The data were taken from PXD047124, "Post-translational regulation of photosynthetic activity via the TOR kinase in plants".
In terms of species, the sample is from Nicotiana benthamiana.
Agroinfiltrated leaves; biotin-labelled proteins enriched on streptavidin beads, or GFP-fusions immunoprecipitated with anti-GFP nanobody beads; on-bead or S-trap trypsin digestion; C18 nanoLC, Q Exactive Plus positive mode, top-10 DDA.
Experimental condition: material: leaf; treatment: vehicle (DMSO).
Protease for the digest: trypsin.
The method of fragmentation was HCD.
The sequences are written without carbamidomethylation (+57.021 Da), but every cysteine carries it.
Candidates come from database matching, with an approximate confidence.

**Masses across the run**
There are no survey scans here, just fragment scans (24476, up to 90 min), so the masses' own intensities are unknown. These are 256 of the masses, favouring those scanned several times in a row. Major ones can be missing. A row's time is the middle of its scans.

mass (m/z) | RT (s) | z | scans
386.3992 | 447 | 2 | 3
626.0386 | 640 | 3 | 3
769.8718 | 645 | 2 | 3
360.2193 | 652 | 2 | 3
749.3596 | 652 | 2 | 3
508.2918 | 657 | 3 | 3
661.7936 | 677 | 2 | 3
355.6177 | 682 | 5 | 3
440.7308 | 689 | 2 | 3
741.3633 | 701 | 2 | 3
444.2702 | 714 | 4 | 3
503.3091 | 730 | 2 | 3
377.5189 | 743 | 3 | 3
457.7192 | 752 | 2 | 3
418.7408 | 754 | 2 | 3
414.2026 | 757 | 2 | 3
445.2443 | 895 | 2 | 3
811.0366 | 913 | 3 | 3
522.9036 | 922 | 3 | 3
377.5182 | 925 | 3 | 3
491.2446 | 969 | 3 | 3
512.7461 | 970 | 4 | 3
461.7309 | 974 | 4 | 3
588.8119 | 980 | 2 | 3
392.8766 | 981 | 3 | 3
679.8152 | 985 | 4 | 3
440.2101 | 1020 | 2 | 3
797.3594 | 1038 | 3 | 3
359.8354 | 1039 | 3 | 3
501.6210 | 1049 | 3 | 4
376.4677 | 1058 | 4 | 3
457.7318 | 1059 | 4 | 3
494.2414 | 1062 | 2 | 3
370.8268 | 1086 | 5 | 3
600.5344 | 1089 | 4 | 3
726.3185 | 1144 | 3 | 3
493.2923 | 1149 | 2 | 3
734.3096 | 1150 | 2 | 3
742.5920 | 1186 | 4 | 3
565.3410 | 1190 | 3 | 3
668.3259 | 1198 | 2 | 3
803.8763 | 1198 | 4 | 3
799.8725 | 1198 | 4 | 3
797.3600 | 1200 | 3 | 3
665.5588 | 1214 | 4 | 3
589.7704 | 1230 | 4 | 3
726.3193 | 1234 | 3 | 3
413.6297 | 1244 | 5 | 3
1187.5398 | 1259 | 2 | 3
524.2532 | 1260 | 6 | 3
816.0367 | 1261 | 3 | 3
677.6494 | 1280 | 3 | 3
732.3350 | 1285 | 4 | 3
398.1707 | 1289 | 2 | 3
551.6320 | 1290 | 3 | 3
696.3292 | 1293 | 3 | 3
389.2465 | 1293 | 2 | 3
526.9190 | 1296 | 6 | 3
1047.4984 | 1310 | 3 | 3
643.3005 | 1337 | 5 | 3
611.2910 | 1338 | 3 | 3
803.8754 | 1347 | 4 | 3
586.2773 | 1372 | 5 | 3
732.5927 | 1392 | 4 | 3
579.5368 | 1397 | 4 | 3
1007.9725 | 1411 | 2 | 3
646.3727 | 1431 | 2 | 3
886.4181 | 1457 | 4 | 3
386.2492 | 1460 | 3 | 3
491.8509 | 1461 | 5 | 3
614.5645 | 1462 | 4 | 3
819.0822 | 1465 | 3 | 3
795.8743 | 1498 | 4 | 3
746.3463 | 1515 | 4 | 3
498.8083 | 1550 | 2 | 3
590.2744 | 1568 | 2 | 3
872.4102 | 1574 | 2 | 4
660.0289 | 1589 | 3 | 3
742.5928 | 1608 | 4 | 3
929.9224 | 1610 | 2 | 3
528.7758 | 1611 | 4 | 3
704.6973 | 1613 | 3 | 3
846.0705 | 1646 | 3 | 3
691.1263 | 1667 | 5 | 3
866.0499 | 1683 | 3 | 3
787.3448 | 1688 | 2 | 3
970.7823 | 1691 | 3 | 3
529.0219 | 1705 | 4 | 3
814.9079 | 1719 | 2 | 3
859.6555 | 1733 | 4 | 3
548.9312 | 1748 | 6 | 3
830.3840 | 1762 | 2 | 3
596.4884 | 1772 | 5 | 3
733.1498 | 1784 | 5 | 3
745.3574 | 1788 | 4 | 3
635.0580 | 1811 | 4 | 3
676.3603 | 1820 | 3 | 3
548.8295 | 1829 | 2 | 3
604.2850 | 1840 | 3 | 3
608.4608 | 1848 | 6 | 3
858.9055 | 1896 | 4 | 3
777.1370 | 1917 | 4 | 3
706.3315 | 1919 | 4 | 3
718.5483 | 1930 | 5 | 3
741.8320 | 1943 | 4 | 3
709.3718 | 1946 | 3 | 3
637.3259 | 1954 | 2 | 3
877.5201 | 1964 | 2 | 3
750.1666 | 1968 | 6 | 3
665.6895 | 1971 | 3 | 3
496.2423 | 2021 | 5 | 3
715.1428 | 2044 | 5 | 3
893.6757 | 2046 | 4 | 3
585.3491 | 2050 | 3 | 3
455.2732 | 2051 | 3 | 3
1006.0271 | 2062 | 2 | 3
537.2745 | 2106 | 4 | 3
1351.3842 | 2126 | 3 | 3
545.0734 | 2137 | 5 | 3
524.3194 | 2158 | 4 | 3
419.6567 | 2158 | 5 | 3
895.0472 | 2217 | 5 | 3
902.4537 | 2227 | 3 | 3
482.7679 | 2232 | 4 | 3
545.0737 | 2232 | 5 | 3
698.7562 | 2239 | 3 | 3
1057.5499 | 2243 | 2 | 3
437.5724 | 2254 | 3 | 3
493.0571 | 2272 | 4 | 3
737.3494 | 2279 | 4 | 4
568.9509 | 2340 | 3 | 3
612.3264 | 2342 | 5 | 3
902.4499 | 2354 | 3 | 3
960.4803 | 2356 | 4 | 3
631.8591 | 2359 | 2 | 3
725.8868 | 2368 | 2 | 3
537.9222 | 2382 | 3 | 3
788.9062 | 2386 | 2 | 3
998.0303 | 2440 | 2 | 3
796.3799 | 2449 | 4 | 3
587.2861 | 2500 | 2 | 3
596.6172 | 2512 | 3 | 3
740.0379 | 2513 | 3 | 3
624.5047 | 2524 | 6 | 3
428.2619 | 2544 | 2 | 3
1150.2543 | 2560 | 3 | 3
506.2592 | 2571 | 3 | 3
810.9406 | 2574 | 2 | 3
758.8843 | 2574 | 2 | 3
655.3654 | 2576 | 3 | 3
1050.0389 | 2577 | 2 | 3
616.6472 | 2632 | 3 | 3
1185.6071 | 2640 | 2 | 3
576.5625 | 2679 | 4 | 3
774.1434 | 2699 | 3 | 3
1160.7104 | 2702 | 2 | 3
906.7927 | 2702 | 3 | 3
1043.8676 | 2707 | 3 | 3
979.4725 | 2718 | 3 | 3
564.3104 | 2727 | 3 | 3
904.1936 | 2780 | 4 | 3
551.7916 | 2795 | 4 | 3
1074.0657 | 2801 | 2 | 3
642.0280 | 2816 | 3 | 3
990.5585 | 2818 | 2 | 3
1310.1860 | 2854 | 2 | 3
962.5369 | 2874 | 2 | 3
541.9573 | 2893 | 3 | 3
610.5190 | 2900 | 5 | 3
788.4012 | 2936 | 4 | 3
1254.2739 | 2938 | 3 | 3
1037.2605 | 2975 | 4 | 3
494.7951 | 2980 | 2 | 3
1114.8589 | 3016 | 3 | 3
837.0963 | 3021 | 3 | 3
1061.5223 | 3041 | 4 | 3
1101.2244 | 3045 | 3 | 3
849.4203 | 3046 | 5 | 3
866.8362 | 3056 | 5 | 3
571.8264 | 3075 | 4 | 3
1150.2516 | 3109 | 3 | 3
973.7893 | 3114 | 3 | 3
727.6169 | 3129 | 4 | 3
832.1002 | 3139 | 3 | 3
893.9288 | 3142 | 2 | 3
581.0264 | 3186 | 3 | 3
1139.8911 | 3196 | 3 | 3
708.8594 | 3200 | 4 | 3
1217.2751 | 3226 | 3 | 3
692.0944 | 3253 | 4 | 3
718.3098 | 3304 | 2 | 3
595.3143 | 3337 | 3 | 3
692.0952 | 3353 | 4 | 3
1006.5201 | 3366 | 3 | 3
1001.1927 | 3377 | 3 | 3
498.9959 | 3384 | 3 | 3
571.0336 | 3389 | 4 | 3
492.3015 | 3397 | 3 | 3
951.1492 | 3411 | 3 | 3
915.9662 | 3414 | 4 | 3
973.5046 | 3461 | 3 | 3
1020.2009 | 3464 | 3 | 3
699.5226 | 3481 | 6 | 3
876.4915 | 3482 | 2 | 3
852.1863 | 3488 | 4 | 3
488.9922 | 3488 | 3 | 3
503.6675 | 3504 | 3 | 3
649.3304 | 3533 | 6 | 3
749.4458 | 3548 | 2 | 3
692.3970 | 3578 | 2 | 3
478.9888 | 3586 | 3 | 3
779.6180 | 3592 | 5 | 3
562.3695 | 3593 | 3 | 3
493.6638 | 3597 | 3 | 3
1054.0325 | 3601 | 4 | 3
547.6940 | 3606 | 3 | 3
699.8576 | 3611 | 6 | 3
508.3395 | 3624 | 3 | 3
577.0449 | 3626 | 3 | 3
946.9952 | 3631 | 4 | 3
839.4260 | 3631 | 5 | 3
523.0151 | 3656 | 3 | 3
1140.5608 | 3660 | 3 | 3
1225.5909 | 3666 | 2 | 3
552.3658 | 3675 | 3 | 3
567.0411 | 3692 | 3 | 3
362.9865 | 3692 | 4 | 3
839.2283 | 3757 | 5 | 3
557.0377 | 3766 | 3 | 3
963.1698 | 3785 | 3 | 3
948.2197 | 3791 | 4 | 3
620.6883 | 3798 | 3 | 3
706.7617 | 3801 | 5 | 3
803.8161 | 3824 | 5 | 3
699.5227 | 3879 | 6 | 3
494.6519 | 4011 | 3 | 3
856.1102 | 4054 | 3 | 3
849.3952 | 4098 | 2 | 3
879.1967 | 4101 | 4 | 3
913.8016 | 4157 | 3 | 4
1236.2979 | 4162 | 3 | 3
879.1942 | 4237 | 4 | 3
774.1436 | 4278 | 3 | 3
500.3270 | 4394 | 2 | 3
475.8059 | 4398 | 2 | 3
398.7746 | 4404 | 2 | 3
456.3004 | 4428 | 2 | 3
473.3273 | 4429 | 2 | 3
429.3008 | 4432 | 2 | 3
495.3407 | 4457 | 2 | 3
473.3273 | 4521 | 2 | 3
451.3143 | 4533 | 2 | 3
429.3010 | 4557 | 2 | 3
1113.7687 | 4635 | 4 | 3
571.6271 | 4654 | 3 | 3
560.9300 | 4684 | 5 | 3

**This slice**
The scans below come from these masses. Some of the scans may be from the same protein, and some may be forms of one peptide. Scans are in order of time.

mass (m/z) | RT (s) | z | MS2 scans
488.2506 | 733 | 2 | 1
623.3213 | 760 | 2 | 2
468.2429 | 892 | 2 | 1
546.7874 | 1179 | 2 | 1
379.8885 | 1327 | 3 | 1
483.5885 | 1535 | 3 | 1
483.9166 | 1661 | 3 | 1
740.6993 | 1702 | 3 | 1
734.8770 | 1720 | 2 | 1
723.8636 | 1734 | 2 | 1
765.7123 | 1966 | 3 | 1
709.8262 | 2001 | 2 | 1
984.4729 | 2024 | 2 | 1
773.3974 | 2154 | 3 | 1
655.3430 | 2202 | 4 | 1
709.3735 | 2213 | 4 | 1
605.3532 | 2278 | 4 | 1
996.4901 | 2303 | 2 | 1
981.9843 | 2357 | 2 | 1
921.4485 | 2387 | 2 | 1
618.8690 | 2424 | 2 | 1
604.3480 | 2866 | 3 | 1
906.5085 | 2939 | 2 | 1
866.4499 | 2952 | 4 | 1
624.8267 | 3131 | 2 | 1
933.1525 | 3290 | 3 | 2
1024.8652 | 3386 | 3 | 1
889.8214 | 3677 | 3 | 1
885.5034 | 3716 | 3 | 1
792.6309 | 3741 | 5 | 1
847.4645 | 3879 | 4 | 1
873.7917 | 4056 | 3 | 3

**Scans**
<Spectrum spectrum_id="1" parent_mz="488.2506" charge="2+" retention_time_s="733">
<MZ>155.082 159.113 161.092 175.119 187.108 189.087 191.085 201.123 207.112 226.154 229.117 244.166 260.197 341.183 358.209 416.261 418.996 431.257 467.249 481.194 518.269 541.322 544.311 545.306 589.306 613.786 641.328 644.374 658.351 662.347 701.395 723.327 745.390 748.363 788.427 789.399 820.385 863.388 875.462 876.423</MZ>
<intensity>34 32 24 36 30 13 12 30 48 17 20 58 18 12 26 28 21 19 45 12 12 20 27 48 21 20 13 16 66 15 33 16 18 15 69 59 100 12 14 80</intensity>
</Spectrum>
Proposed peptide: VSMNSVNPK
How sure: 99%
Source protein: Selenoprotein O (LOC104247416, A0A1U7YIG4, Nicotiana sylvestris)
Peaks accounted for: y2 = 244.17, y3 = 358.21, y5 = 544.31, y6 = 658.35, y7 = 789.40, y8 = 876.42, b2 = 187.11, y2-H2O = 226.15, y3-NH3 = 341.18, y6-NH3 = 641.33, a2 = 159.11

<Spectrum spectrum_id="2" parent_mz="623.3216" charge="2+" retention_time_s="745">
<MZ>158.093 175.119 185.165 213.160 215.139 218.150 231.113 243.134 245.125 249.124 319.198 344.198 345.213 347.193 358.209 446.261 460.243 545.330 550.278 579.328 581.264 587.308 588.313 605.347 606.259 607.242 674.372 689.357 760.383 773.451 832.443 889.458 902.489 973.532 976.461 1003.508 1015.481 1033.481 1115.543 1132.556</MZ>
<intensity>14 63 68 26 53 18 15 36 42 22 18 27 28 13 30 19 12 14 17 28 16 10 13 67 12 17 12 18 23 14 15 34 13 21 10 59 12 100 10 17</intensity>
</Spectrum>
Proposed peptide: IQ(+0.98)NGGTEVVEAK
How sure: 99%
Source protein: a variant or close relative of malate dehydrogenase (LOC107797501, A0A1S4AGW0, Nicotiana tabacum)
Peaks accounted for: y2 = 218.15, y3 = 347.19, y4 = 446.26, y5 = 545.33, y6 = 674.37, y8 = 832.44, y9 = 889.46, y10 = 1003.51, y11 = 1132.56, b2 = 243.13, a2 = 215.14

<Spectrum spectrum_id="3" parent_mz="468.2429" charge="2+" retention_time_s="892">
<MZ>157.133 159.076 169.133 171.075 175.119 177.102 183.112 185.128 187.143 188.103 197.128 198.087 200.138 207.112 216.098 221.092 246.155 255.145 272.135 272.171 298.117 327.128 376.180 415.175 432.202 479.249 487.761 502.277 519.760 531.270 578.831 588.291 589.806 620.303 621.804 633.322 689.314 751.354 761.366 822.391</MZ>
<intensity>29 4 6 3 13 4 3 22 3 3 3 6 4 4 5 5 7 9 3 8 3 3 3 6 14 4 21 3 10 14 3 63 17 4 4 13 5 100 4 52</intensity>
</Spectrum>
Proposed peptide: IAYGVCPR
How sure: 99%
Source protein: Uncharacterized protein LOC104227417 (LOC104227417, A0A1U7WDA6, Nicotiana sylvestris)
Peaks accounted for: y1 = 175.12, y2 = 272.17, y3 = 432.20, y4 = 531.27, y5 = 588.29, y6 = 751.35, y6²⁺ = 376.18, y7 = 822.39, b2 = 185.13, b7 = 761.37, y2-NH3 = 255.15, y3-NH3 = 415.18, a2 = 157.13, internal YG = 221.09

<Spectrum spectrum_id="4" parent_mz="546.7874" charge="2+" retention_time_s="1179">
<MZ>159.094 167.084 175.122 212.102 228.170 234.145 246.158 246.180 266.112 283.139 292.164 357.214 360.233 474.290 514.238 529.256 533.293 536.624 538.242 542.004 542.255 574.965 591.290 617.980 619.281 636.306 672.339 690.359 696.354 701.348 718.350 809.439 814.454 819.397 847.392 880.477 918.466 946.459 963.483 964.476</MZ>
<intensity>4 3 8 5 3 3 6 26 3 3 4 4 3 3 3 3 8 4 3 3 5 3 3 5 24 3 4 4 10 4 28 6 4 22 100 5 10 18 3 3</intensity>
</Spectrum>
Proposed peptide: (+42.01)-GSRFEVEVK
How sure: 99%
Source protein: WW domain-containing protein C11B10.08 (LOC104246628, A0A1U7Y9J2, Nicotiana sylvestris)
Peaks accounted for: y2 = 246.18, y4 = 474.29, b5 = 619.28, b6 = 718.35, b7 = 847.39, b8 = 946.46, y2-H2O = 228.17, y3-H2O = 357.21, a5 = 591.29, a6 = 690.36, a7 = 819.40, a8 = 918.47

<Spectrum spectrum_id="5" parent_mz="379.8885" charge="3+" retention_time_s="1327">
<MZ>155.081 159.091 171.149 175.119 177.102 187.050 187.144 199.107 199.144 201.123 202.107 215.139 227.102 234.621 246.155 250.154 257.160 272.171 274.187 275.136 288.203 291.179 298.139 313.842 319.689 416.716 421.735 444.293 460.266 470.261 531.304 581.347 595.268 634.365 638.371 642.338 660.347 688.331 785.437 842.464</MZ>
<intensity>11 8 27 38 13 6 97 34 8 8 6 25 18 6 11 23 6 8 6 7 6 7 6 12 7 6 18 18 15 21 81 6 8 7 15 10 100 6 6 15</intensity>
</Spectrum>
Proposed peptide: VVPGFGHGVLR
How sure: 99%
Source protein: Citrate synthase (LOC104240548, A0A1U7XS13, Nicotiana sylvestris)
Peaks accounted for: y1 = 175.12, y2 = 288.20, y4 = 444.29, y5 = 581.35, y5²⁺ = 291.18, y6 = 638.37, y6²⁺ = 319.69, y7 = 785.44, y8 = 842.46, y8²⁺ = 421.74, y9²⁺ = 470.26, y9³⁺ = 313.84, b2 = 199.14, a2 = 171.15

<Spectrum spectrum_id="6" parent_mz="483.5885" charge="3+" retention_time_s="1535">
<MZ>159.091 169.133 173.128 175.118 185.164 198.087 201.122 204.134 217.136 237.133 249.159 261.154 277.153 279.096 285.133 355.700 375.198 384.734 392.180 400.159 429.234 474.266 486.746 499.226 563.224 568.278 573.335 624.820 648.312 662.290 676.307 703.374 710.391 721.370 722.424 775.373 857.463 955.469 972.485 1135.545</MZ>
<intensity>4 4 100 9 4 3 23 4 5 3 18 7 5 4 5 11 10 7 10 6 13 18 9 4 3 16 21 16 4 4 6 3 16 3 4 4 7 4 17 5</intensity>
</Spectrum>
Proposed peptide: TVLYDFHVVNGGK
How sure: 99%
Source protein: Aminomethyltransferase (LOC104231511, A0A1U7X8P5, Nicotiana sylvestris)
Peaks accounted for: y2 = 204.13, y3 = 261.15, y4 = 375.20, y5 = 474.27, y6 = 573.34, y7 = 710.39, y7²⁺ = 355.70, y8 = 857.46, y8²⁺ = 429.23, y9 = 972.49, y9²⁺ = 486.75, y10 = 1135.55, y10²⁺ = 568.28, y11²⁺ = 624.82, b2 = 201.12, y9-NH3 = 955.47, a2 = 173.13, internal HV = 237.13, internal LY-CO = 249.16, internal LY = 277.15, internal YD = 279.10, internal FH = 285.13, internal LYD = 392.18, internal DFH = 400.16, internal DFHV = 499.23, internal YDFH = 563.22

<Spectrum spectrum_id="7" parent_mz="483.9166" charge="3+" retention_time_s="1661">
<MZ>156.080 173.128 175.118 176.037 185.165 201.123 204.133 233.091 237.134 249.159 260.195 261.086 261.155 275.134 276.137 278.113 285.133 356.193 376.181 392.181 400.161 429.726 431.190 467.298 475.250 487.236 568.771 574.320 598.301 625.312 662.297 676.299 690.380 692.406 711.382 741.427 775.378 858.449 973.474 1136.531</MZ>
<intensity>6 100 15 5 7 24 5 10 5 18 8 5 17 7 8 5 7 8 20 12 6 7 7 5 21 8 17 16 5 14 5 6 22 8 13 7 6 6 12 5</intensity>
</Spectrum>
Against scan 6, this peptide measures about 0.98 Da heavier. Recurring here: that scan's b2, y2 and y3. Moved by the same mass, divided by the ion's charge: scan 6's y4 to 376.18, y5 to 475.25, y6 to 574.32, y7 to 711.38, y7²⁺ to 356.19.
Proposed peptide: TVLYDFHVVN(+0.98)GGK
How sure: 99%
Source protein: Aminomethyltransferase (LOC104231511, A0A1U7X8P5, Nicotiana sylvestris)
Peaks accounted for: y2 = 204.13, y3 = 261.16, y4 = 376.18, y5 = 475.25, y6 = 574.32, y7 = 711.38, y7²⁺ = 356.19, y8 = 858.45, y8²⁺ = 429.73, y9 = 973.47, y9²⁺ = 487.24, y10 = 1136.53, y10²⁺ = 568.77, y11²⁺ = 625.31, b2 = 201.12, a2 = 173.13, internal HV = 237.13, internal FH = 285.13, internal LYD = 392.18, internal DFH = 400.16

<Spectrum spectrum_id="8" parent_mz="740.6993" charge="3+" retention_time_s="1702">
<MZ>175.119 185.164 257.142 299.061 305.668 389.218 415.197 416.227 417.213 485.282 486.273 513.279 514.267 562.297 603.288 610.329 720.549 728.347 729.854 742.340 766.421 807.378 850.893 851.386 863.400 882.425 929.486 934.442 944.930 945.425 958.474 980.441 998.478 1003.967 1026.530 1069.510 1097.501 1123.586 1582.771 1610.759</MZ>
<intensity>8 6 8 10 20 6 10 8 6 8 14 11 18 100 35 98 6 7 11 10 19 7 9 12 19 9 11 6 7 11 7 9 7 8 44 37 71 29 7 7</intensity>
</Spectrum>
Proposed peptide: YRAPDPYYAPPYGVPPPGSR
How sure: 99%
Source protein: WW domain-containing protein C11B10.08 (LOC104246628, A0A1U7Y9J2, Nicotiana sylvestris)
Peaks accounted for: y1 = 175.12, y4 = 416.23, y5 = 513.28, y5²⁺ = 257.14, y6 = 610.33, y6²⁺ = 305.67, y8 = 766.42, y9 = 929.49, y10 = 1026.53, y11 = 1123.59, y11²⁺ = 562.30, b5 = 603.29, b7 = 863.40, b9 = 1097.50, b14 = 1610.76, a9 = 1069.51, a14 = 1582.77, internal PPYG = 415.20, internal PYGV = 417.21, internal PPYGV = 514.27

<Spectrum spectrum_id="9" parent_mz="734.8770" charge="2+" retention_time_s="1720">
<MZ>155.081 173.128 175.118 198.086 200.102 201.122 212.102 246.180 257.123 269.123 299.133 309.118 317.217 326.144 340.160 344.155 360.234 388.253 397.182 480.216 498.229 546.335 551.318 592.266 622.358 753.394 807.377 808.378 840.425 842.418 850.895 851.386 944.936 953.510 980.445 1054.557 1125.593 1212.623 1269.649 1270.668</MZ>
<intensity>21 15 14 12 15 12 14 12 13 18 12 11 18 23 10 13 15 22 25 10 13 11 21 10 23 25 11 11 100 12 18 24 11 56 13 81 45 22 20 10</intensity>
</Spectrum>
Proposed peptide: AGAGSATLSMAYAAVK
How sure: 99%
Source protein: a variant or close relative of malate dehydrogenase (LOC107797501, A0A1S4AGW0, Nicotiana tabacum)
Peaks accounted for: y2 = 246.18, y3 = 317.22, y4 = 388.25, y5 = 551.32, y6 = 622.36, y7 = 753.39, y8 = 840.43, y9 = 953.51, y10 = 1054.56, y11 = 1125.59, y12 = 1212.62, y13 = 1269.65, b3 = 200.10, b4 = 257.12, b5 = 344.16, b5-H2O = 326.14, b6-H2O = 397.18, b7-H2O = 498.23, internal LS-CO = 173.13, internal LS = 201.12

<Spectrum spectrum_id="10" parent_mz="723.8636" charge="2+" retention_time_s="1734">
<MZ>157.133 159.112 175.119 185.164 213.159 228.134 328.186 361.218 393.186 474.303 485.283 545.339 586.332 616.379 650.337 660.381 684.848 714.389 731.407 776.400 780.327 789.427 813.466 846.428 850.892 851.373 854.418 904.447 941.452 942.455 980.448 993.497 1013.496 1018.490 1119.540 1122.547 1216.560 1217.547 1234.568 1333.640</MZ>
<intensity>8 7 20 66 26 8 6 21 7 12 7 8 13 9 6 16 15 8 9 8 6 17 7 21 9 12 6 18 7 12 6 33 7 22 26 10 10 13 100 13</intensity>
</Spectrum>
Proposed peptide: IVDTNDEWISVR
How sure: 99%
Source protein: beta-ketoacyl-[acyl-carrier-protein] synthase III (LOC104218401, A0A1U7VXS4, Nicotiana sylvestris)
Peaks accounted for: y1 = 175.12, y3 = 361.22, y4 = 474.30, y5 = 660.38, y6 = 789.43, y7 = 904.45, y8 = 1018.49, y9 = 1119.54, y10 = 1234.57, y11 = 1333.64, b2 = 213.16, b3 = 328.19, y10-H2O = 1216.56, y10-NH3 = 1217.55, a2 = 185.16

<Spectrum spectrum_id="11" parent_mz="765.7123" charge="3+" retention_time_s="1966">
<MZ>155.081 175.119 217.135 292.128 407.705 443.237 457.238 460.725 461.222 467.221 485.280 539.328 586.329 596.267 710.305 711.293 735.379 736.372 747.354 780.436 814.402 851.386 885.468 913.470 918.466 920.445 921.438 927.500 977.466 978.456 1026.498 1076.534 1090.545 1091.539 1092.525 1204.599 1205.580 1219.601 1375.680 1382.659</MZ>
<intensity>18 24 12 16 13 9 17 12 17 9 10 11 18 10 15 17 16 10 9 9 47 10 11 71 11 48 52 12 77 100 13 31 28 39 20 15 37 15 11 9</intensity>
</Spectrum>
Proposed peptide: LGRTGAEEVYQ(+0.98)LGPLNEYER
How sure: 95%
Source protein: malate dehydrogenase (LOC107797501, A0A1S4AGW0, Nicotiana tabacum)
Peaks accounted for: y1 = 175.12, y3 = 467.22, y4 = 596.27, y5 = 710.31, y7 = 920.45, y7²⁺ = 460.73, y8 = 977.47, y9 = 1090.55, y10 = 1219.60, y11 = 1382.66, b5 = 485.28, b8 = 814.40, b8²⁺ = 407.71, b9 = 913.47, b9²⁺ = 457.24, b10 = 1076.53, b11 = 1205.58, b13 = 1375.68, internal GP = 155.08

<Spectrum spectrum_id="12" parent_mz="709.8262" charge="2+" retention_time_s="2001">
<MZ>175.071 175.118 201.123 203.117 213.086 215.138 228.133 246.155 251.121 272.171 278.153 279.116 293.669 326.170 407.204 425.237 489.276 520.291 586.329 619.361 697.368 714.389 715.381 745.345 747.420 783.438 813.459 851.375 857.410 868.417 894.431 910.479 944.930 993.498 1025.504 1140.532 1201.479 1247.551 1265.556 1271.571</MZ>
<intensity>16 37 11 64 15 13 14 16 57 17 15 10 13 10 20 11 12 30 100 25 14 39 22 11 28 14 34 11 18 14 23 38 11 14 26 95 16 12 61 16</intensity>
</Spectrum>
Proposed peptide: FMDDYQVIMTR
How sure: 99%
Source protein: Selenoprotein O (LOC104247416, A0A1U7YIG4, Nicotiana sylvestris)
Peaks accounted for: y1 = 175.12, y3 = 407.20, y4 = 520.29, y5 = 619.36, y6 = 747.42, y7 = 910.48, y8 = 1025.50, y9 = 1140.53, y10 = 1271.57, b2 = 279.12, a2 = 251.12

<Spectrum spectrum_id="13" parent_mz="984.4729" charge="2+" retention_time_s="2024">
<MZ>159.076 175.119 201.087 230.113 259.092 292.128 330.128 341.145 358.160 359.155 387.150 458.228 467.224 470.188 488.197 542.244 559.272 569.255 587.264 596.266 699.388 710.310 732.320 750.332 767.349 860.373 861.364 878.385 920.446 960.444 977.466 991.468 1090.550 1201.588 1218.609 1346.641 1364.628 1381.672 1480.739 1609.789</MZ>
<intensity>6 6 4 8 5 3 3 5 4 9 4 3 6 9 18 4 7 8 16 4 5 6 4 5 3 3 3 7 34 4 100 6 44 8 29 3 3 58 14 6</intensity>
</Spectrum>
Relative to scan 11, the neutral mass is about 327.18 Da lighter. Recurring here: scan 11's y1, y3, y4, y5, y7, y8 and y9. Moved by the same mass: that scan's b11 to 878.39 (b8 here).
Proposed peptide: TGAEEVYQLGPLNEYER
How sure: 99%
Source protein: malate dehydrogenase (LOC107797501, A0A1S4AGW0, Nicotiana tabacum)
Peaks accounted for: y1 = 175.12, y3 = 467.22, y4 = 596.27, y5 = 710.31, y7 = 920.45, y8 = 977.47, y9 = 1090.55, y10 = 1218.61, y11 = 1381.67, y12 = 1480.74, y13 = 1609.79, b2 = 159.08, b3 = 230.11, b4 = 359.16, b5 = 488.20, b6 = 587.26, b7 = 750.33, b8 = 878.39, b9 = 991.47, y8-NH3 = 960.44, y10-NH3 = 1201.59, b4-H2O = 341.15, b5-H2O = 470.19, b6-H2O = 569.26, b7-H2O = 732.32, b8-H2O = 860.37, b8-NH3 = 861.36, a6 = 559.27, internal AE = 201.09, internal EE = 259.09, internal YQ = 292.13, internal AEE = 330.13, internal EEV = 358.16, internal GAEE = 387.15

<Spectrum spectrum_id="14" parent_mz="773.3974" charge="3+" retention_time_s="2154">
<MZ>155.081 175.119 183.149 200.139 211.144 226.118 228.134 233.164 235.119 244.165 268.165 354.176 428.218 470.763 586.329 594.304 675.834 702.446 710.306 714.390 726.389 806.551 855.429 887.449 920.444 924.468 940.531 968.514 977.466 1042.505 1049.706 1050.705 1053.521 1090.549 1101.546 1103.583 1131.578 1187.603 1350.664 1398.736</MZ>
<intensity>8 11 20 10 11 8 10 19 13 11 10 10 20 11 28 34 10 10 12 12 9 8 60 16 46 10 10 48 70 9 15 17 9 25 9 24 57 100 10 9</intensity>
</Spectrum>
Proposed peptide: LGRNGVEEIYPLGPLNEYER
How sure: 90%
Source protein: a variant or close relative of malate dehydrogenase (LOC107797501, A0A1S4AGW0, Nicotiana tabacum)
Peaks accounted for: y1 = 175.12, y5 = 710.31, y7 = 920.44, y8 = 977.47, y9 = 1090.55, y10 = 1187.60, y10²⁺ = 594.30, y11 = 1350.66, y11²⁺ = 675.83, b7 = 726.39, b8 = 855.43, b8²⁺ = 428.22, b9 = 968.51, b10 = 1131.58, b13 = 1398.74, a10 = 1103.58, internal GP = 155.08, internal PL-CO = 183.15, internal LN-CO = 200.14, internal PL = 211.14, internal LN = 228.13, internal PLG = 268.17

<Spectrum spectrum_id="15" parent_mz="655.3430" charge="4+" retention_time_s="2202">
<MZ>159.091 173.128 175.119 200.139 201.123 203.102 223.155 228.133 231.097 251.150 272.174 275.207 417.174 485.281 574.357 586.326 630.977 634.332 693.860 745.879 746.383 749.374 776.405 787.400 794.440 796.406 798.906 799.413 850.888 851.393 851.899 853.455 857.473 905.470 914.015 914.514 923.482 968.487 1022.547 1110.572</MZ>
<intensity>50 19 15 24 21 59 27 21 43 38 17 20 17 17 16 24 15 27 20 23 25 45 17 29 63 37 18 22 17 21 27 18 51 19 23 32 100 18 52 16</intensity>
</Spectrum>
Proposed peptide: TEWLDGKHVVFGQVVEGYDAIKK
How sure: 40%
Peaks accounted for: y2 = 275.21, y5 = 574.36, y7 = 794.44, y8 = 923.48, y9 = 1022.55, b2 = 231.10, b3 = 417.17, b13²⁺ = 749.37, b14²⁺ = 798.91, y8-H2O = 905.47, a2 = 203.10, internal QV-CO = 200.14, internal QV = 228.13, imm. W = 159.09, b14²⁺ M+1 = 799.41

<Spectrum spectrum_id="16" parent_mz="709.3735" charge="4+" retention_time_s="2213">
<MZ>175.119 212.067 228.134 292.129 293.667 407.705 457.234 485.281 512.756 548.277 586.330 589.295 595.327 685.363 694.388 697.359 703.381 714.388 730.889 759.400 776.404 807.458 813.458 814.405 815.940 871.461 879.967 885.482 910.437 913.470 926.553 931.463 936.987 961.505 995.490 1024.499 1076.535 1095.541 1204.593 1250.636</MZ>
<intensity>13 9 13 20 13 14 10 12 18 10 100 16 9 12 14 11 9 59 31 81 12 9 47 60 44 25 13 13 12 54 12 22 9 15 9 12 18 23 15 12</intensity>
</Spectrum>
Against scan 11, the neutral mass is about 539.35 Da heavier. Shared peaks include scan 11's b5, b8, b8²⁺, b9, b9²⁺ and b10.
Proposed peptide: LGRTGAEEVYQLGPLNEYERIGLEK
How sure: 90%
Source protein: malate dehydrogenase (LOC107797501, A0A1S4AGW0, Nicotiana tabacum)
Peaks accounted for: y10 = 1250.64, y12²⁺ = 730.89, y13²⁺ = 759.40, y14²⁺ = 815.94, y15²⁺ = 879.97, y16²⁺ = 961.51, b5 = 485.28, b7 = 685.36, b8 = 814.41, b8²⁺ = 407.71, b9 = 913.47, b9²⁺ = 457.23, b10 = 1076.54, b11 = 1204.59, y15-NH3²⁺ = 871.46, a9 = 885.48, internal LN = 228.13, internal YQ = 292.13

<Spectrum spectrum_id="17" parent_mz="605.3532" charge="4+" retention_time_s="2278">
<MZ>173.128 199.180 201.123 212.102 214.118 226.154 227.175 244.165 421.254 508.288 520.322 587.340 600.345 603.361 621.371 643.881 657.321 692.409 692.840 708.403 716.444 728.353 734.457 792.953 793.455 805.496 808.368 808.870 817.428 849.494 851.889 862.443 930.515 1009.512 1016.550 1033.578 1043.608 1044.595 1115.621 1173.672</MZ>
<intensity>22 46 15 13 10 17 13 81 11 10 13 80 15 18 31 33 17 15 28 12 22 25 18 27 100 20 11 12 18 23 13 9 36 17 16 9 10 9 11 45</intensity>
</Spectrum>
Proposed peptide: LLGHVTIANGGVLPNIHQNLLPK
How sure: 99%
Source protein: Histone H2A (LOC104246844, A0A1U7YAA0, Nicotiana sylvestris)
Peaks accounted for: y2 = 244.17, y7 = 849.49, y10 = 1173.67, y10²⁺ = 587.34, y11²⁺ = 643.88, b2 = 227.18, b4 = 421.25, b5 = 520.32, b6 = 621.37, b7 = 734.46, b8 = 805.50, b11 = 1033.58, y2-H2O = 226.15, b6-H2O = 603.36, b7-H2O = 716.44, b11-NH3 = 1016.55, b11-H2O²⁺ = 508.29, b12-NH3 = 1115.62, a2 = 199.18, internal VT-CO = 173.13, internal VT = 201.12, internal PN = 212.10, internal GGV = 214.12

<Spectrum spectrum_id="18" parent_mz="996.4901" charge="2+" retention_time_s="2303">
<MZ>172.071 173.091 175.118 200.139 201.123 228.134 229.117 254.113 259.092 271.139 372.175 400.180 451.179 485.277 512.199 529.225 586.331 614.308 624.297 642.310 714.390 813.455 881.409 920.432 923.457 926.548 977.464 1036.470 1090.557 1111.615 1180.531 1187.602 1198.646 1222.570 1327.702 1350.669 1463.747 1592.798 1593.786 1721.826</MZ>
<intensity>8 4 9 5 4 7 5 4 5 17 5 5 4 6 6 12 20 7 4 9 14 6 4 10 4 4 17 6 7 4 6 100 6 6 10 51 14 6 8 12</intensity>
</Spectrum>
Against scan 14, this peptide measures about 326.20 Da lighter. Recurring here: scan 14's y1, y7, y8, y9, y10 and y11. Moved by the same mass: that scan's b7 to 400.18 (b4 here), b8 to 529.23 (b5 here), b9 to 642.31 (b6 here).
Proposed peptide: NGVEEIYPLGPLNEYER
How sure: 99%
Source protein: a variant or close relative of malate dehydrogenase (LOC107797501, A0A1S4AGW0, Nicotiana tabacum)
Peaks accounted for: y1 = 175.12, y7 = 920.43, y8 = 977.46, y9 = 1090.56, y10 = 1187.60, y11 = 1350.67, y12 = 1463.75, y13 = 1592.80, y14 = 1721.83, b2 = 172.07, b3 = 271.14, b4 = 400.18, b5 = 529.23, b6 = 642.31, b3-NH3 = 254.11, b5-NH3 = 512.20, b6-H2O = 624.30, internal LN-CO = 200.14, internal VE-CO = 201.12, internal LN = 228.13, internal VE = 229.12, internal EE = 259.09, internal EEI = 372.18

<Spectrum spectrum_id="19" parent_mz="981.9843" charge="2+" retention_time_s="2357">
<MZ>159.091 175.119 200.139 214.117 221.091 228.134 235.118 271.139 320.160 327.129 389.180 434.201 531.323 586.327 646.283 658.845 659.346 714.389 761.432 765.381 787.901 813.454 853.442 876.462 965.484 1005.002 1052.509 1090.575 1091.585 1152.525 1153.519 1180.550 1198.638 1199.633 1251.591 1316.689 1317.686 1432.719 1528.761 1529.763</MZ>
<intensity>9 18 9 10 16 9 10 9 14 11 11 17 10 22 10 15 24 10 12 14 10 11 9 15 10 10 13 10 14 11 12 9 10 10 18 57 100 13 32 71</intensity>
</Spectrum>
Proposed peptide: YGVNPDPETLDMVTLAAR as its M+1 isotope
How sure: 90%
Peaks accounted for: y1 = 175.12, y5 = 531.32, y7 = 761.43, y8 = 876.46, y12 = 1316.69, y12²⁺ = 658.85, y14 = 1528.76, b2 = 221.09, b3 = 320.16, b4 = 434.20, b6 = 646.28, internal GVN = 271.14, internal NPD = 327.13, y12²⁺ M+1 = 659.35, y12 M+1 = 1317.69, y14 M+1 = 1529.76

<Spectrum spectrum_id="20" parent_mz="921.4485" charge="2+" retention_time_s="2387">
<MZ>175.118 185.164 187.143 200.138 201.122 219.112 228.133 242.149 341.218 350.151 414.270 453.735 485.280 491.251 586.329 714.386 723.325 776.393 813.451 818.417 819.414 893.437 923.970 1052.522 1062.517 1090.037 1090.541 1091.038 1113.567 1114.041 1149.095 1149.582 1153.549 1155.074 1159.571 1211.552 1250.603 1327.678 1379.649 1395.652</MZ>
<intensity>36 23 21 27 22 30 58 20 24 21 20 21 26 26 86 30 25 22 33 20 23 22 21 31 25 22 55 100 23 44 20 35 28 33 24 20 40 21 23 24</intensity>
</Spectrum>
Proposed peptide: FAMLETSSVDDDLASLK
How sure: 90%
Source protein: Membrane-associated protein VIPP1, chloroplastic isoform X1 (LOC104238385, A0A1U7XVP6, Nicotiana sylvestris)
Peaks accounted for: y10 = 1062.52, y12 = 1250.60, y13 = 1379.65, b2 = 219.11, b3 = 350.15

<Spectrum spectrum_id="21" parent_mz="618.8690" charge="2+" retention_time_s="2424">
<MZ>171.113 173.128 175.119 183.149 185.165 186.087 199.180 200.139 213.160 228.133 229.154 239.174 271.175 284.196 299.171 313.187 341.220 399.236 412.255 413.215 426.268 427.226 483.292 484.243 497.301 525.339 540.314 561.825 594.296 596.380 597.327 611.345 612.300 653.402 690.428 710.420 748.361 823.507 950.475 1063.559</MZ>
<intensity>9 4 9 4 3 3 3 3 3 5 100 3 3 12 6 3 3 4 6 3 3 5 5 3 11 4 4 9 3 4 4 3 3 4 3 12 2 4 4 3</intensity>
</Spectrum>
Proposed peptide: VAILGAAGGIGQPL
How sure: 99%
Source protein: malate dehydrogenase (LOC107797501, A0A1S4AGW0, Nicotiana tabacum)
Peaks accounted for: y2 = 229.15, b2 = 171.11, b3 = 284.20, b6 = 525.34, b7 = 596.38, b8 = 653.40, b9 = 710.42, b10 = 823.51, internal GQ = 186.09, internal GGI = 228.13, internal IGQ = 299.17, internal LGAA = 313.19

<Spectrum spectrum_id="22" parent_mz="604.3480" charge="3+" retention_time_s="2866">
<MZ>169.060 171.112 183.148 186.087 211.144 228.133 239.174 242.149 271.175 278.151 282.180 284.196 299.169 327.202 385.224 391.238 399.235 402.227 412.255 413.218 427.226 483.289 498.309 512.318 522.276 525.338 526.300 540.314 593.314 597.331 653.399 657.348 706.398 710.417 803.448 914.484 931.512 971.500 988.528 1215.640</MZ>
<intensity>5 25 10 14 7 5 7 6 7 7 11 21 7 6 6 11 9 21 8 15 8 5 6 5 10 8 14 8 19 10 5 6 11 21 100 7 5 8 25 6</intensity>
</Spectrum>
Compared with scan 21, the neutral mass is about 574.30 Da heavier. The peaks in common include that scan's b2, b3, b6, b8 and b9. Moved by the same mass: scan 21's y2 to 803.45 (y7 here).
Proposed peptide: VAILGAAGGIGQPLAMLMK
How sure: 99%
Source protein: malate dehydrogenase (LOC107797501, A0A1S4AGW0, Nicotiana tabacum)
Peaks accounted for: y2 = 278.15, y3 = 391.24, y4 = 522.28, y5 = 593.31, y6 = 706.40, y7 = 803.45, y7²⁺ = 402.23, y8 = 931.51, y9 = 988.53, b2 = 171.11, b3 = 284.20, b6 = 525.34, b8 = 653.40, b9 = 710.42, y8-NH3 = 914.48, y9-NH3 = 971.50, internal PL-CO = 183.15, internal GQ = 186.09, internal PL = 211.14, internal GGI = 228.13, internal LGA = 242.15, internal PLA = 282.18, internal IGQ = 299.17, internal PLAM = 413.22, internal PLAML = 526.30, internal PLAMLM = 657.35

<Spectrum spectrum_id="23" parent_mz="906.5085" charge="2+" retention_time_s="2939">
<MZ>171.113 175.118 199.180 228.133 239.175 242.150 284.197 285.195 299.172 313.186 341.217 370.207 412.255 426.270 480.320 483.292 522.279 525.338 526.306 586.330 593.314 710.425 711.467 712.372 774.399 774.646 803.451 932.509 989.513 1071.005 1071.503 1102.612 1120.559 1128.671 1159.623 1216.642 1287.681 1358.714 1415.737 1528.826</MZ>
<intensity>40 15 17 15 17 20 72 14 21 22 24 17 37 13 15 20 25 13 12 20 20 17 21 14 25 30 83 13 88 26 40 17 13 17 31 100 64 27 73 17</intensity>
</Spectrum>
Against scan 22, the neutral mass is about 0.98 Da heavier. Shared peaks include that scan's b2, b3, b6, b9, y4, y5 and y7. Moved by the same mass: scan 22's y9 to 989.51.
Proposed peptide: VAILGAAGGIGQ(+0.98)PLAMLMK
How sure: 98%
Source protein: malate dehydrogenase (LOC107797501, A0A1S4AGW0, Nicotiana tabacum)
Peaks accounted for: y4 = 522.28, y5 = 593.31, y7 = 803.45, y9 = 989.51, y10 = 1102.61, y11 = 1159.62, y12 = 1216.64, y13 = 1287.68, y14 = 1358.71, y15 = 1415.74, y16 = 1528.83, b2 = 171.11, b3 = 284.20, b6 = 525.34, b9 = 710.43, internal GGI = 228.13, internal LGA = 242.15, internal AGGI = 299.17, internal LGAA = 313.19, internal PLAML = 526.31

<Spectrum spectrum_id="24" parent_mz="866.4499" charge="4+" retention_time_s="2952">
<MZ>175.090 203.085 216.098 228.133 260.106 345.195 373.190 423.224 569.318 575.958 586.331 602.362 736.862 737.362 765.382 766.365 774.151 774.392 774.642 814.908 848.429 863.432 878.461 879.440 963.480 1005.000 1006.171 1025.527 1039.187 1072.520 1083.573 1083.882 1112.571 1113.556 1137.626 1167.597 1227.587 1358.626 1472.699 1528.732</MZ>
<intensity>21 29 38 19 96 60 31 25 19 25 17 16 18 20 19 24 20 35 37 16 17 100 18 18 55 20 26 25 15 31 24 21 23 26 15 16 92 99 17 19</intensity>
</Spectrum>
Proposed peptide: TNPLVSVLHLYDVANTPGVTADISHMDTGAVVR
How sure: 90%
Source protein: a variant or close relative of malate dehydrogenase (LOC107797501, A0A1S4AGW0, Nicotiana tabacum)
Peaks accounted for: y6 = 602.36, y8 = 848.43, y10 = 1072.52, y14²⁺ = 736.86, y16²⁺ = 814.91, y17²⁺ = 863.43, y17³⁺ = 575.96, b2 = 216.10, y11-H2O = 1167.60, internal GAV = 228.13, y14²⁺ M+1 = 737.36

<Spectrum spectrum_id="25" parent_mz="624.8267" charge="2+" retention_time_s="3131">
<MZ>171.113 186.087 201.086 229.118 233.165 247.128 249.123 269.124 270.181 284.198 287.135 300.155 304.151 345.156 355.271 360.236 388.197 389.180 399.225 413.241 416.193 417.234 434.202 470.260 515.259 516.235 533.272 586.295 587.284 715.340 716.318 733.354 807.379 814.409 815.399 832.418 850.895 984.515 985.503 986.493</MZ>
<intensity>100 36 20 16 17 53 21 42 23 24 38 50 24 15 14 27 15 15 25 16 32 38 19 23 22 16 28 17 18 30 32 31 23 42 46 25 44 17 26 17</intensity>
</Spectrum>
Proposed peptide: ANTFVAEVLGLD
How sure: 99%
Source protein: malate dehydrogenase (LOC107797501, A0A1S4AGW0, Nicotiana tabacum)
Peaks accounted for: y2 = 247.13, y3 = 304.15, y4 = 417.23, b2 = 186.09, b3 = 287.14, b4 = 434.20, b5 = 533.27, b7 = 733.35, b8 = 832.42, y2-H2O = 229.12, y4-H2O = 399.23, b3-H2O = 269.12, b4-H2O = 416.19, b5-H2O = 515.26, b6-H2O = 586.30, b6-NH3 = 587.28, b7-H2O = 715.34, b7-NH3 = 716.32, b8-H2O = 814.41, b8-NH3 = 815.40, b10-H2O = 984.52, b10-NH3 = 985.50, internal VA = 171.11, internal AE = 201.09, internal TF = 249.12, internal VLG = 270.18, internal LGL = 284.20, internal VAE = 300.16, internal AEVL = 413.24

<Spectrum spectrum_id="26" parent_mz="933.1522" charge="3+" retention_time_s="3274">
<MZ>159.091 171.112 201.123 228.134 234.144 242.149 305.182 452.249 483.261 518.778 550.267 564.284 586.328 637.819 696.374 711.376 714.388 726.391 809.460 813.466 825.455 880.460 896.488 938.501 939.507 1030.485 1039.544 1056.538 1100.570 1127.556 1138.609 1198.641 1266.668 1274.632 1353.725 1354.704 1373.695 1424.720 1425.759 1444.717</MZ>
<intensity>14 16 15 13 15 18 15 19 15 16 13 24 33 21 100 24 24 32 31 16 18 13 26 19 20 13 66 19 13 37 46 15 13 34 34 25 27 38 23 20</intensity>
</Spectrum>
Proposed peptide: GLRGDAGVVACAFVASQVTELPFFASK
How sure: 99%
Source protein: malate dehydrogenase (LOC107797501, A0A1S4AGW0, Nicotiana tabacum)
Peaks accounted for: y2 = 234.14, y3 = 305.18, y4 = 452.25, y6 = 696.37, y7 = 809.46, y8 = 938.50, y9 = 1039.54, y10 = 1138.61, y11 = 1266.67, y12 = 1353.73, y13 = 1424.72, b2 = 171.11, b8 = 726.39, b9 = 825.46, b10 = 896.49, b11 = 1056.54, b12 = 1127.56, b12²⁺ = 564.28, b13 = 1274.63, b13²⁺ = 637.82, b14 = 1373.70, b15 = 1444.72, internal VT = 201.12, internal QV = 228.13, internal PFFAS = 550.27, y8 M+1 = 939.51

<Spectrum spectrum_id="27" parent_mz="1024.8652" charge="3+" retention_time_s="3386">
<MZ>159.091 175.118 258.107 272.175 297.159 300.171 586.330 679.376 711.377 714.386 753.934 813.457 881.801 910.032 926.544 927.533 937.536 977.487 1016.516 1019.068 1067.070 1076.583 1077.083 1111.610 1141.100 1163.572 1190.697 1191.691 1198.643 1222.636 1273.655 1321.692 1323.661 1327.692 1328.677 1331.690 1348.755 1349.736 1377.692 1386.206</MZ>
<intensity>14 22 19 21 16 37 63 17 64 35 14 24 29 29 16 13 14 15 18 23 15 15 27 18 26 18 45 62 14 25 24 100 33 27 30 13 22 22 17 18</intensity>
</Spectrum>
Proposed peptide: LWEPTYEDSMSLIAQVPLVAAYVYRR as its M+2 isotope
How sure: 90%
Source protein: Citrate synthase (LOC104240548, A0A1U7XS13, Nicotiana sylvestris)
Peaks accounted for: y1 = 175.12, y16²⁺ = 910.03, y18²⁺ = 1019.07, y19²⁺ = 1076.58, y20²⁺ = 1141.10, y21²⁺ = 1222.64, y23²⁺ = 1321.69, y24²⁺ = 1386.21, b2 = 300.17, y24-NH3²⁺ = 1377.69, a2 = 272.18, imm. W = 159.09, y19²⁺ M+1 = 1077.08

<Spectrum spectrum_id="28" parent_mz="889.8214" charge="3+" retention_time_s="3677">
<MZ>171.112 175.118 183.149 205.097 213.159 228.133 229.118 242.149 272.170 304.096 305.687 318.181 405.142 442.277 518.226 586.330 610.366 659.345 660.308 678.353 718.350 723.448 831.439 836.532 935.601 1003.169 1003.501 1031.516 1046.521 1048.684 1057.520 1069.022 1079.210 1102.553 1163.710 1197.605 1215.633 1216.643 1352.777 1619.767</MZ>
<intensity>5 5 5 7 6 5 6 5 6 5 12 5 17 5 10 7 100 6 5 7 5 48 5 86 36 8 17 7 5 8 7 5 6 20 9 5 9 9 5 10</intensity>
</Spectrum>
Proposed peptide: GFLGQSQLEAALTGMDLVIIPAGIPR
How sure: 99%
Source protein: malate dehydrogenase (LOC107797501, A0A1S4AGW0, Nicotiana tabacum)
Peaks accounted for: y1 = 175.12, y2 = 272.17, y4 = 442.28, y6 = 610.37, y6²⁺ = 305.69, y7 = 723.45, y8 = 836.53, y9 = 935.60, y10 = 1048.68, y11 = 1163.71, b2 = 205.10, b3 = 318.18, b7 = 718.35, b8 = 831.44, b10 = 1031.52, b11 = 1102.55, b12 = 1215.63, b16 = 1619.77, internal LG = 171.11, internal LV = 213.16, internal DL = 229.12, internal QL = 242.15, internal GMD = 304.10, internal TGMD = 405.14, b12 M+1 = 1216.64

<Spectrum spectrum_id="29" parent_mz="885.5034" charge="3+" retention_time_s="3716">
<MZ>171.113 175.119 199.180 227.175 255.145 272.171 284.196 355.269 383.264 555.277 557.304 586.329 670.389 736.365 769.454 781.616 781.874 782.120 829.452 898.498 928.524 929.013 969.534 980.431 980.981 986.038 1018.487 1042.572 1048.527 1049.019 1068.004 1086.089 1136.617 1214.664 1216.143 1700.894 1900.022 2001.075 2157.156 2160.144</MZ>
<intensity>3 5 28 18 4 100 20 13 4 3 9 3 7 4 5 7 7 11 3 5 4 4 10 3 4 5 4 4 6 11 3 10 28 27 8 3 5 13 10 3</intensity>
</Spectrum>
Proposed peptide: LLGVTSLDVVRANTFVAEVLGLDPR
How sure: 99%
Source protein: malate dehydrogenase (LOC107797501, A0A1S4AGW0, Nicotiana tabacum)
Peaks accounted for: y1 = 175.12, y2 = 272.17, y5 = 557.30, y6 = 670.39, y7 = 769.45, y8 = 898.50, y9 = 969.53, y15²⁺ = 829.45, y17²⁺ = 928.52, y18²⁺ = 986.04, y19²⁺ = 1042.57, y20²⁺ = 1086.09, y21²⁺ = 1136.62, y23²⁺ = 1214.66, b2 = 227.18, b3 = 284.20, b4 = 383.26, y2-NH3 = 255.15, a2 = 199.18, a4 = 355.27, internal LG = 171.11

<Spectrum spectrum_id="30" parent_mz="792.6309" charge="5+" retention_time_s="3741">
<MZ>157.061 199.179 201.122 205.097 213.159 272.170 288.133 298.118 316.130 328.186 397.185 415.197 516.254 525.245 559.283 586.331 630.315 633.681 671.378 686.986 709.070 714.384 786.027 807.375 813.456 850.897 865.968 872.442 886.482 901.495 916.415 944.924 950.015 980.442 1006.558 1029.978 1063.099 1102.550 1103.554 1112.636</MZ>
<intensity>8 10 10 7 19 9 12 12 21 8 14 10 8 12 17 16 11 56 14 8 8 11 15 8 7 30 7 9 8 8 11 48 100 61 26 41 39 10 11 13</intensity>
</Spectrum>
Proposed peptide: GFLGQSQLEAALTGMDLVIIPAGIPRKPGMTRDDLFK as its M+3 isotope
How sure: 60%
Source protein: malate dehydrogenase (LOC107797501, A0A1S4AGW0, Nicotiana tabacum), if the peptide is right
Peaks accounted for: y15²⁺ = 865.97, y16²⁺ = 901.50, y17²⁺ = 950.02, y17³⁺ = 633.68, y18²⁺ = 1006.56, y18³⁺ = 671.38, y19²⁺ = 1063.10, y19³⁺ = 709.07, y20²⁺ = 1112.64, b2 = 205.10, b11 = 1102.55, internal DLV = 328.19, b11 M+1 = 1103.55

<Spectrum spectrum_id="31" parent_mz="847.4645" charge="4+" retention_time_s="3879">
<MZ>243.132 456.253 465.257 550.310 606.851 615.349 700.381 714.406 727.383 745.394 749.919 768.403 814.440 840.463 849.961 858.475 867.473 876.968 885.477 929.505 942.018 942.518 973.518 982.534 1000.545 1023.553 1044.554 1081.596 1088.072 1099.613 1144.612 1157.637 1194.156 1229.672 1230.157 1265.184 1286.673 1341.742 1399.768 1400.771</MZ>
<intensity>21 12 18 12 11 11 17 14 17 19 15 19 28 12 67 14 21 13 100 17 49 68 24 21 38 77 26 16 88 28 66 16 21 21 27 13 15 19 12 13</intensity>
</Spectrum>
Proposed peptide: VGSGAPIYLAAVLEYLAAEVLELAGNAARDNKK
How sure: 25%
Also possible: VGTGAPVYLAAVLEYLAAEVLELAGNAARDNKK - 15%
Peaks accounted for (top candidate): y9 = 973.52, y10 = 1044.55, y11 = 1157.64, y12 = 1286.67, y13 = 1399.77, y13²⁺ = 700.38, y14²⁺ = 749.92, y15²⁺ = 814.44, y16²⁺ = 849.96, y17²⁺ = 885.48, y18²⁺ = 942.02, y19²⁺ = 1023.55, y20²⁺ = 1088.07, y21²⁺ = 1144.61, y22²⁺ = 1194.16, y23²⁺ = 1229.67, y24²⁺ = 1265.18, b8 = 745.39, b9 = 858.48, b10 = 929.51, b11 = 1000.55, b12 = 1099.61, b14 = 1341.74, y17-NH3²⁺ = 876.97, b8-H2O = 727.38, b9-H2O = 840.46, b11-H2O = 982.53, b12-H2O = 1081.60, internal LE = 243.13, y18²⁺ M+1 = 942.52, y13 M+1 = 1400.77

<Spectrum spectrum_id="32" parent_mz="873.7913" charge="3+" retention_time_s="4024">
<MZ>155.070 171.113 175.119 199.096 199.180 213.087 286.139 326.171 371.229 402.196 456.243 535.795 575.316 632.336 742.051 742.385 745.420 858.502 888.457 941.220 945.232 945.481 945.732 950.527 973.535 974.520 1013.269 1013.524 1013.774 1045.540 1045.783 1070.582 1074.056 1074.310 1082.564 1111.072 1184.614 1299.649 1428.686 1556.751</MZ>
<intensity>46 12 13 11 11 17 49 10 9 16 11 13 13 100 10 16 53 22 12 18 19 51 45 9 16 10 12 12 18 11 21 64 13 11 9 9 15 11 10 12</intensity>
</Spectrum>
Proposed peptide: no confident match

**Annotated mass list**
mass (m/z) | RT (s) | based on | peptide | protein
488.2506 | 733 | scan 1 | VSMNSVNPK | Selenoprotein O (A0A1U7YIG4)
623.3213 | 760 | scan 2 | IQ(+0.98)NGGTEVVEAK | a variant or close relative of malate dehydrogenase (A0A1S4AGW0)
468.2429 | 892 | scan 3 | IAYGVCPR | Uncharacterized protein LOC104227417 (A0A1U7WDA6)
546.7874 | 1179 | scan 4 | (+42.01)-GSRFEVEVK | WW domain-containing protein C11B10.08 (A0A1U7Y9J2)
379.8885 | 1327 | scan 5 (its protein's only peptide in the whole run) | VVPGFGHGVLR | Citrate synthase (A0A1U7XS13) (rests on one peptide)
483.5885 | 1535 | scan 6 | TVLYDFHVVNGGK | Aminomethyltransferase (A0A1U7X8P5)
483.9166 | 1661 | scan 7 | TVLYDFHVVN(+0.98)GGK | Aminomethyltransferase (A0A1U7X8P5)
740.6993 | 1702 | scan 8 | YRAPDPYYAPPYGVPPPGSR | WW domain-containing protein C11B10.08 (A0A1U7Y9J2)
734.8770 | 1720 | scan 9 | AGAGSATLSMAYAAVK | a variant or close relative of malate dehydrogenase (A0A1S4AGW0)
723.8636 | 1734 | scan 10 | IVDTNDEWISVR | beta-ketoacyl-[acyl-carrier-protein] synthase III (A0A1U7VXS4)
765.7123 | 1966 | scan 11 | LGRTGAEEVYQ(+0.98)LGPLNEYER | malate dehydrogenase (A0A1S4AGW0)
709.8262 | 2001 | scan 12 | FMDDYQVIMTR | Selenoprotein O (A0A1U7YIG4)
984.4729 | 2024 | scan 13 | TGAEEVYQLGPLNEYER | malate dehydrogenase (A0A1S4AGW0)
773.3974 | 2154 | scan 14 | LGRNGVEEIYPLGPLNEYER | a variant or close relative of malate dehydrogenase (A0A1S4AGW0)
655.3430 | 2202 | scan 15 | TEWLDGKHVVFGQVVEGYDAIKK (only a guess) | -
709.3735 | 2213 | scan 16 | LGRTGAEEVYQLGPLNEYERIGLEK | malate dehydrogenase (A0A1S4AGW0)
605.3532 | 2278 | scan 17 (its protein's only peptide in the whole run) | LLGHVTIANGGVLPNIHQNLLPK | Histone H2A (A0A1U7YAA0) (rests on one peptide)
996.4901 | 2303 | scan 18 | NGVEEIYPLGPLNEYER | a variant or close relative of malate dehydrogenase (A0A1S4AGW0)
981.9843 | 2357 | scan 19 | YGVNPDPETLDMVTLAAR as its M+1 isotope | -
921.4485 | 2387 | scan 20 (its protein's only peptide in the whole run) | FAMLETSSVDDDLASLK | Membrane-associated protein VIPP1, chloroplastic isoform X1 (A0A1U7XVP6) (rests on one peptide)
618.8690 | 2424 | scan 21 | VAILGAAGGIGQPL | malate dehydrogenase (A0A1S4AGW0)
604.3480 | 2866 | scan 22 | VAILGAAGGIGQPLAMLMK | malate dehydrogenase (A0A1S4AGW0)
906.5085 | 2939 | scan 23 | VAILGAAGGIGQ(+0.98)PLAMLMK | malate dehydrogenase (A0A1S4AGW0)
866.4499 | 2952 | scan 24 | TNPLVSVLHLYDVANTPGVTADISHMDTGAVVR | a variant or close relative of malate dehydrogenase (A0A1S4AGW0)
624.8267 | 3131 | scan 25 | ANTFVAEVLGLD | malate dehydrogenase (A0A1S4AGW0)
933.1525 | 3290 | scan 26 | GLRGDAGVVACAFVASQVTELPFFASK | malate dehydrogenase (A0A1S4AGW0)
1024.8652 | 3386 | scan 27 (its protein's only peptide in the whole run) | LWEPTYEDSMSLIAQVPLVAAYVYRR as its M+2 isotope | Citrate synthase (A0A1U7XS13) (rests on one peptide)
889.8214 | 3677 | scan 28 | GFLGQSQLEAALTGMDLVIIPAGIPR | malate dehydrogenase (A0A1S4AGW0)
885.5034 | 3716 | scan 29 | LLGVTSLDVVRANTFVAEVLGLDPR | malate dehydrogenase (A0A1S4AGW0)
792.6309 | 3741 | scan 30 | GFLGQSQLEAALTGMDLVIIPAGIPRKPGMTRDDLFK as its M+3 isotope (uncertain) | malate dehydrogenase (A0A1S4AGW0), if the peptide is right
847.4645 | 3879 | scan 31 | VGSGAPIYLAAVLEYLAAEVLELAGNAARDNKK (only a guess) | -
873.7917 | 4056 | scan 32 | not assigned | -

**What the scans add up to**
- Scans 1 and 12: 2 peptides of Selenoprotein O (LOC104247416, A0A1U7YIG4, Nicotiana sylvestris). These scans cover residues 455-465 and 554-562 of its 625 residues.
- Scans 2, 9, 11, 13, 14, 16, 18, 21, 22, 23, 24, 25, 26, 28 and 29: 14 peptides of malate dehydrogenase (LOC107797501, A0A1S4AGW0, Nicotiana tabacum) or of its close relatives. Scan 30 may belong here too.
- Scans 4 and 8: 2 peptides of WW domain-containing protein C11B10.08 (LOC104246628, A0A1U7Y9J2, Nicotiana sylvestris). These scans cover residues 2-10 and 137-156 of its 308 residues.
- Scans 5 and 27: 2 peptides of Citrate synthase (LOC104240548, A0A1U7XS13, Nicotiana sylvestris). These scans cover residues 201-226 and 347-357 of its 470 residues.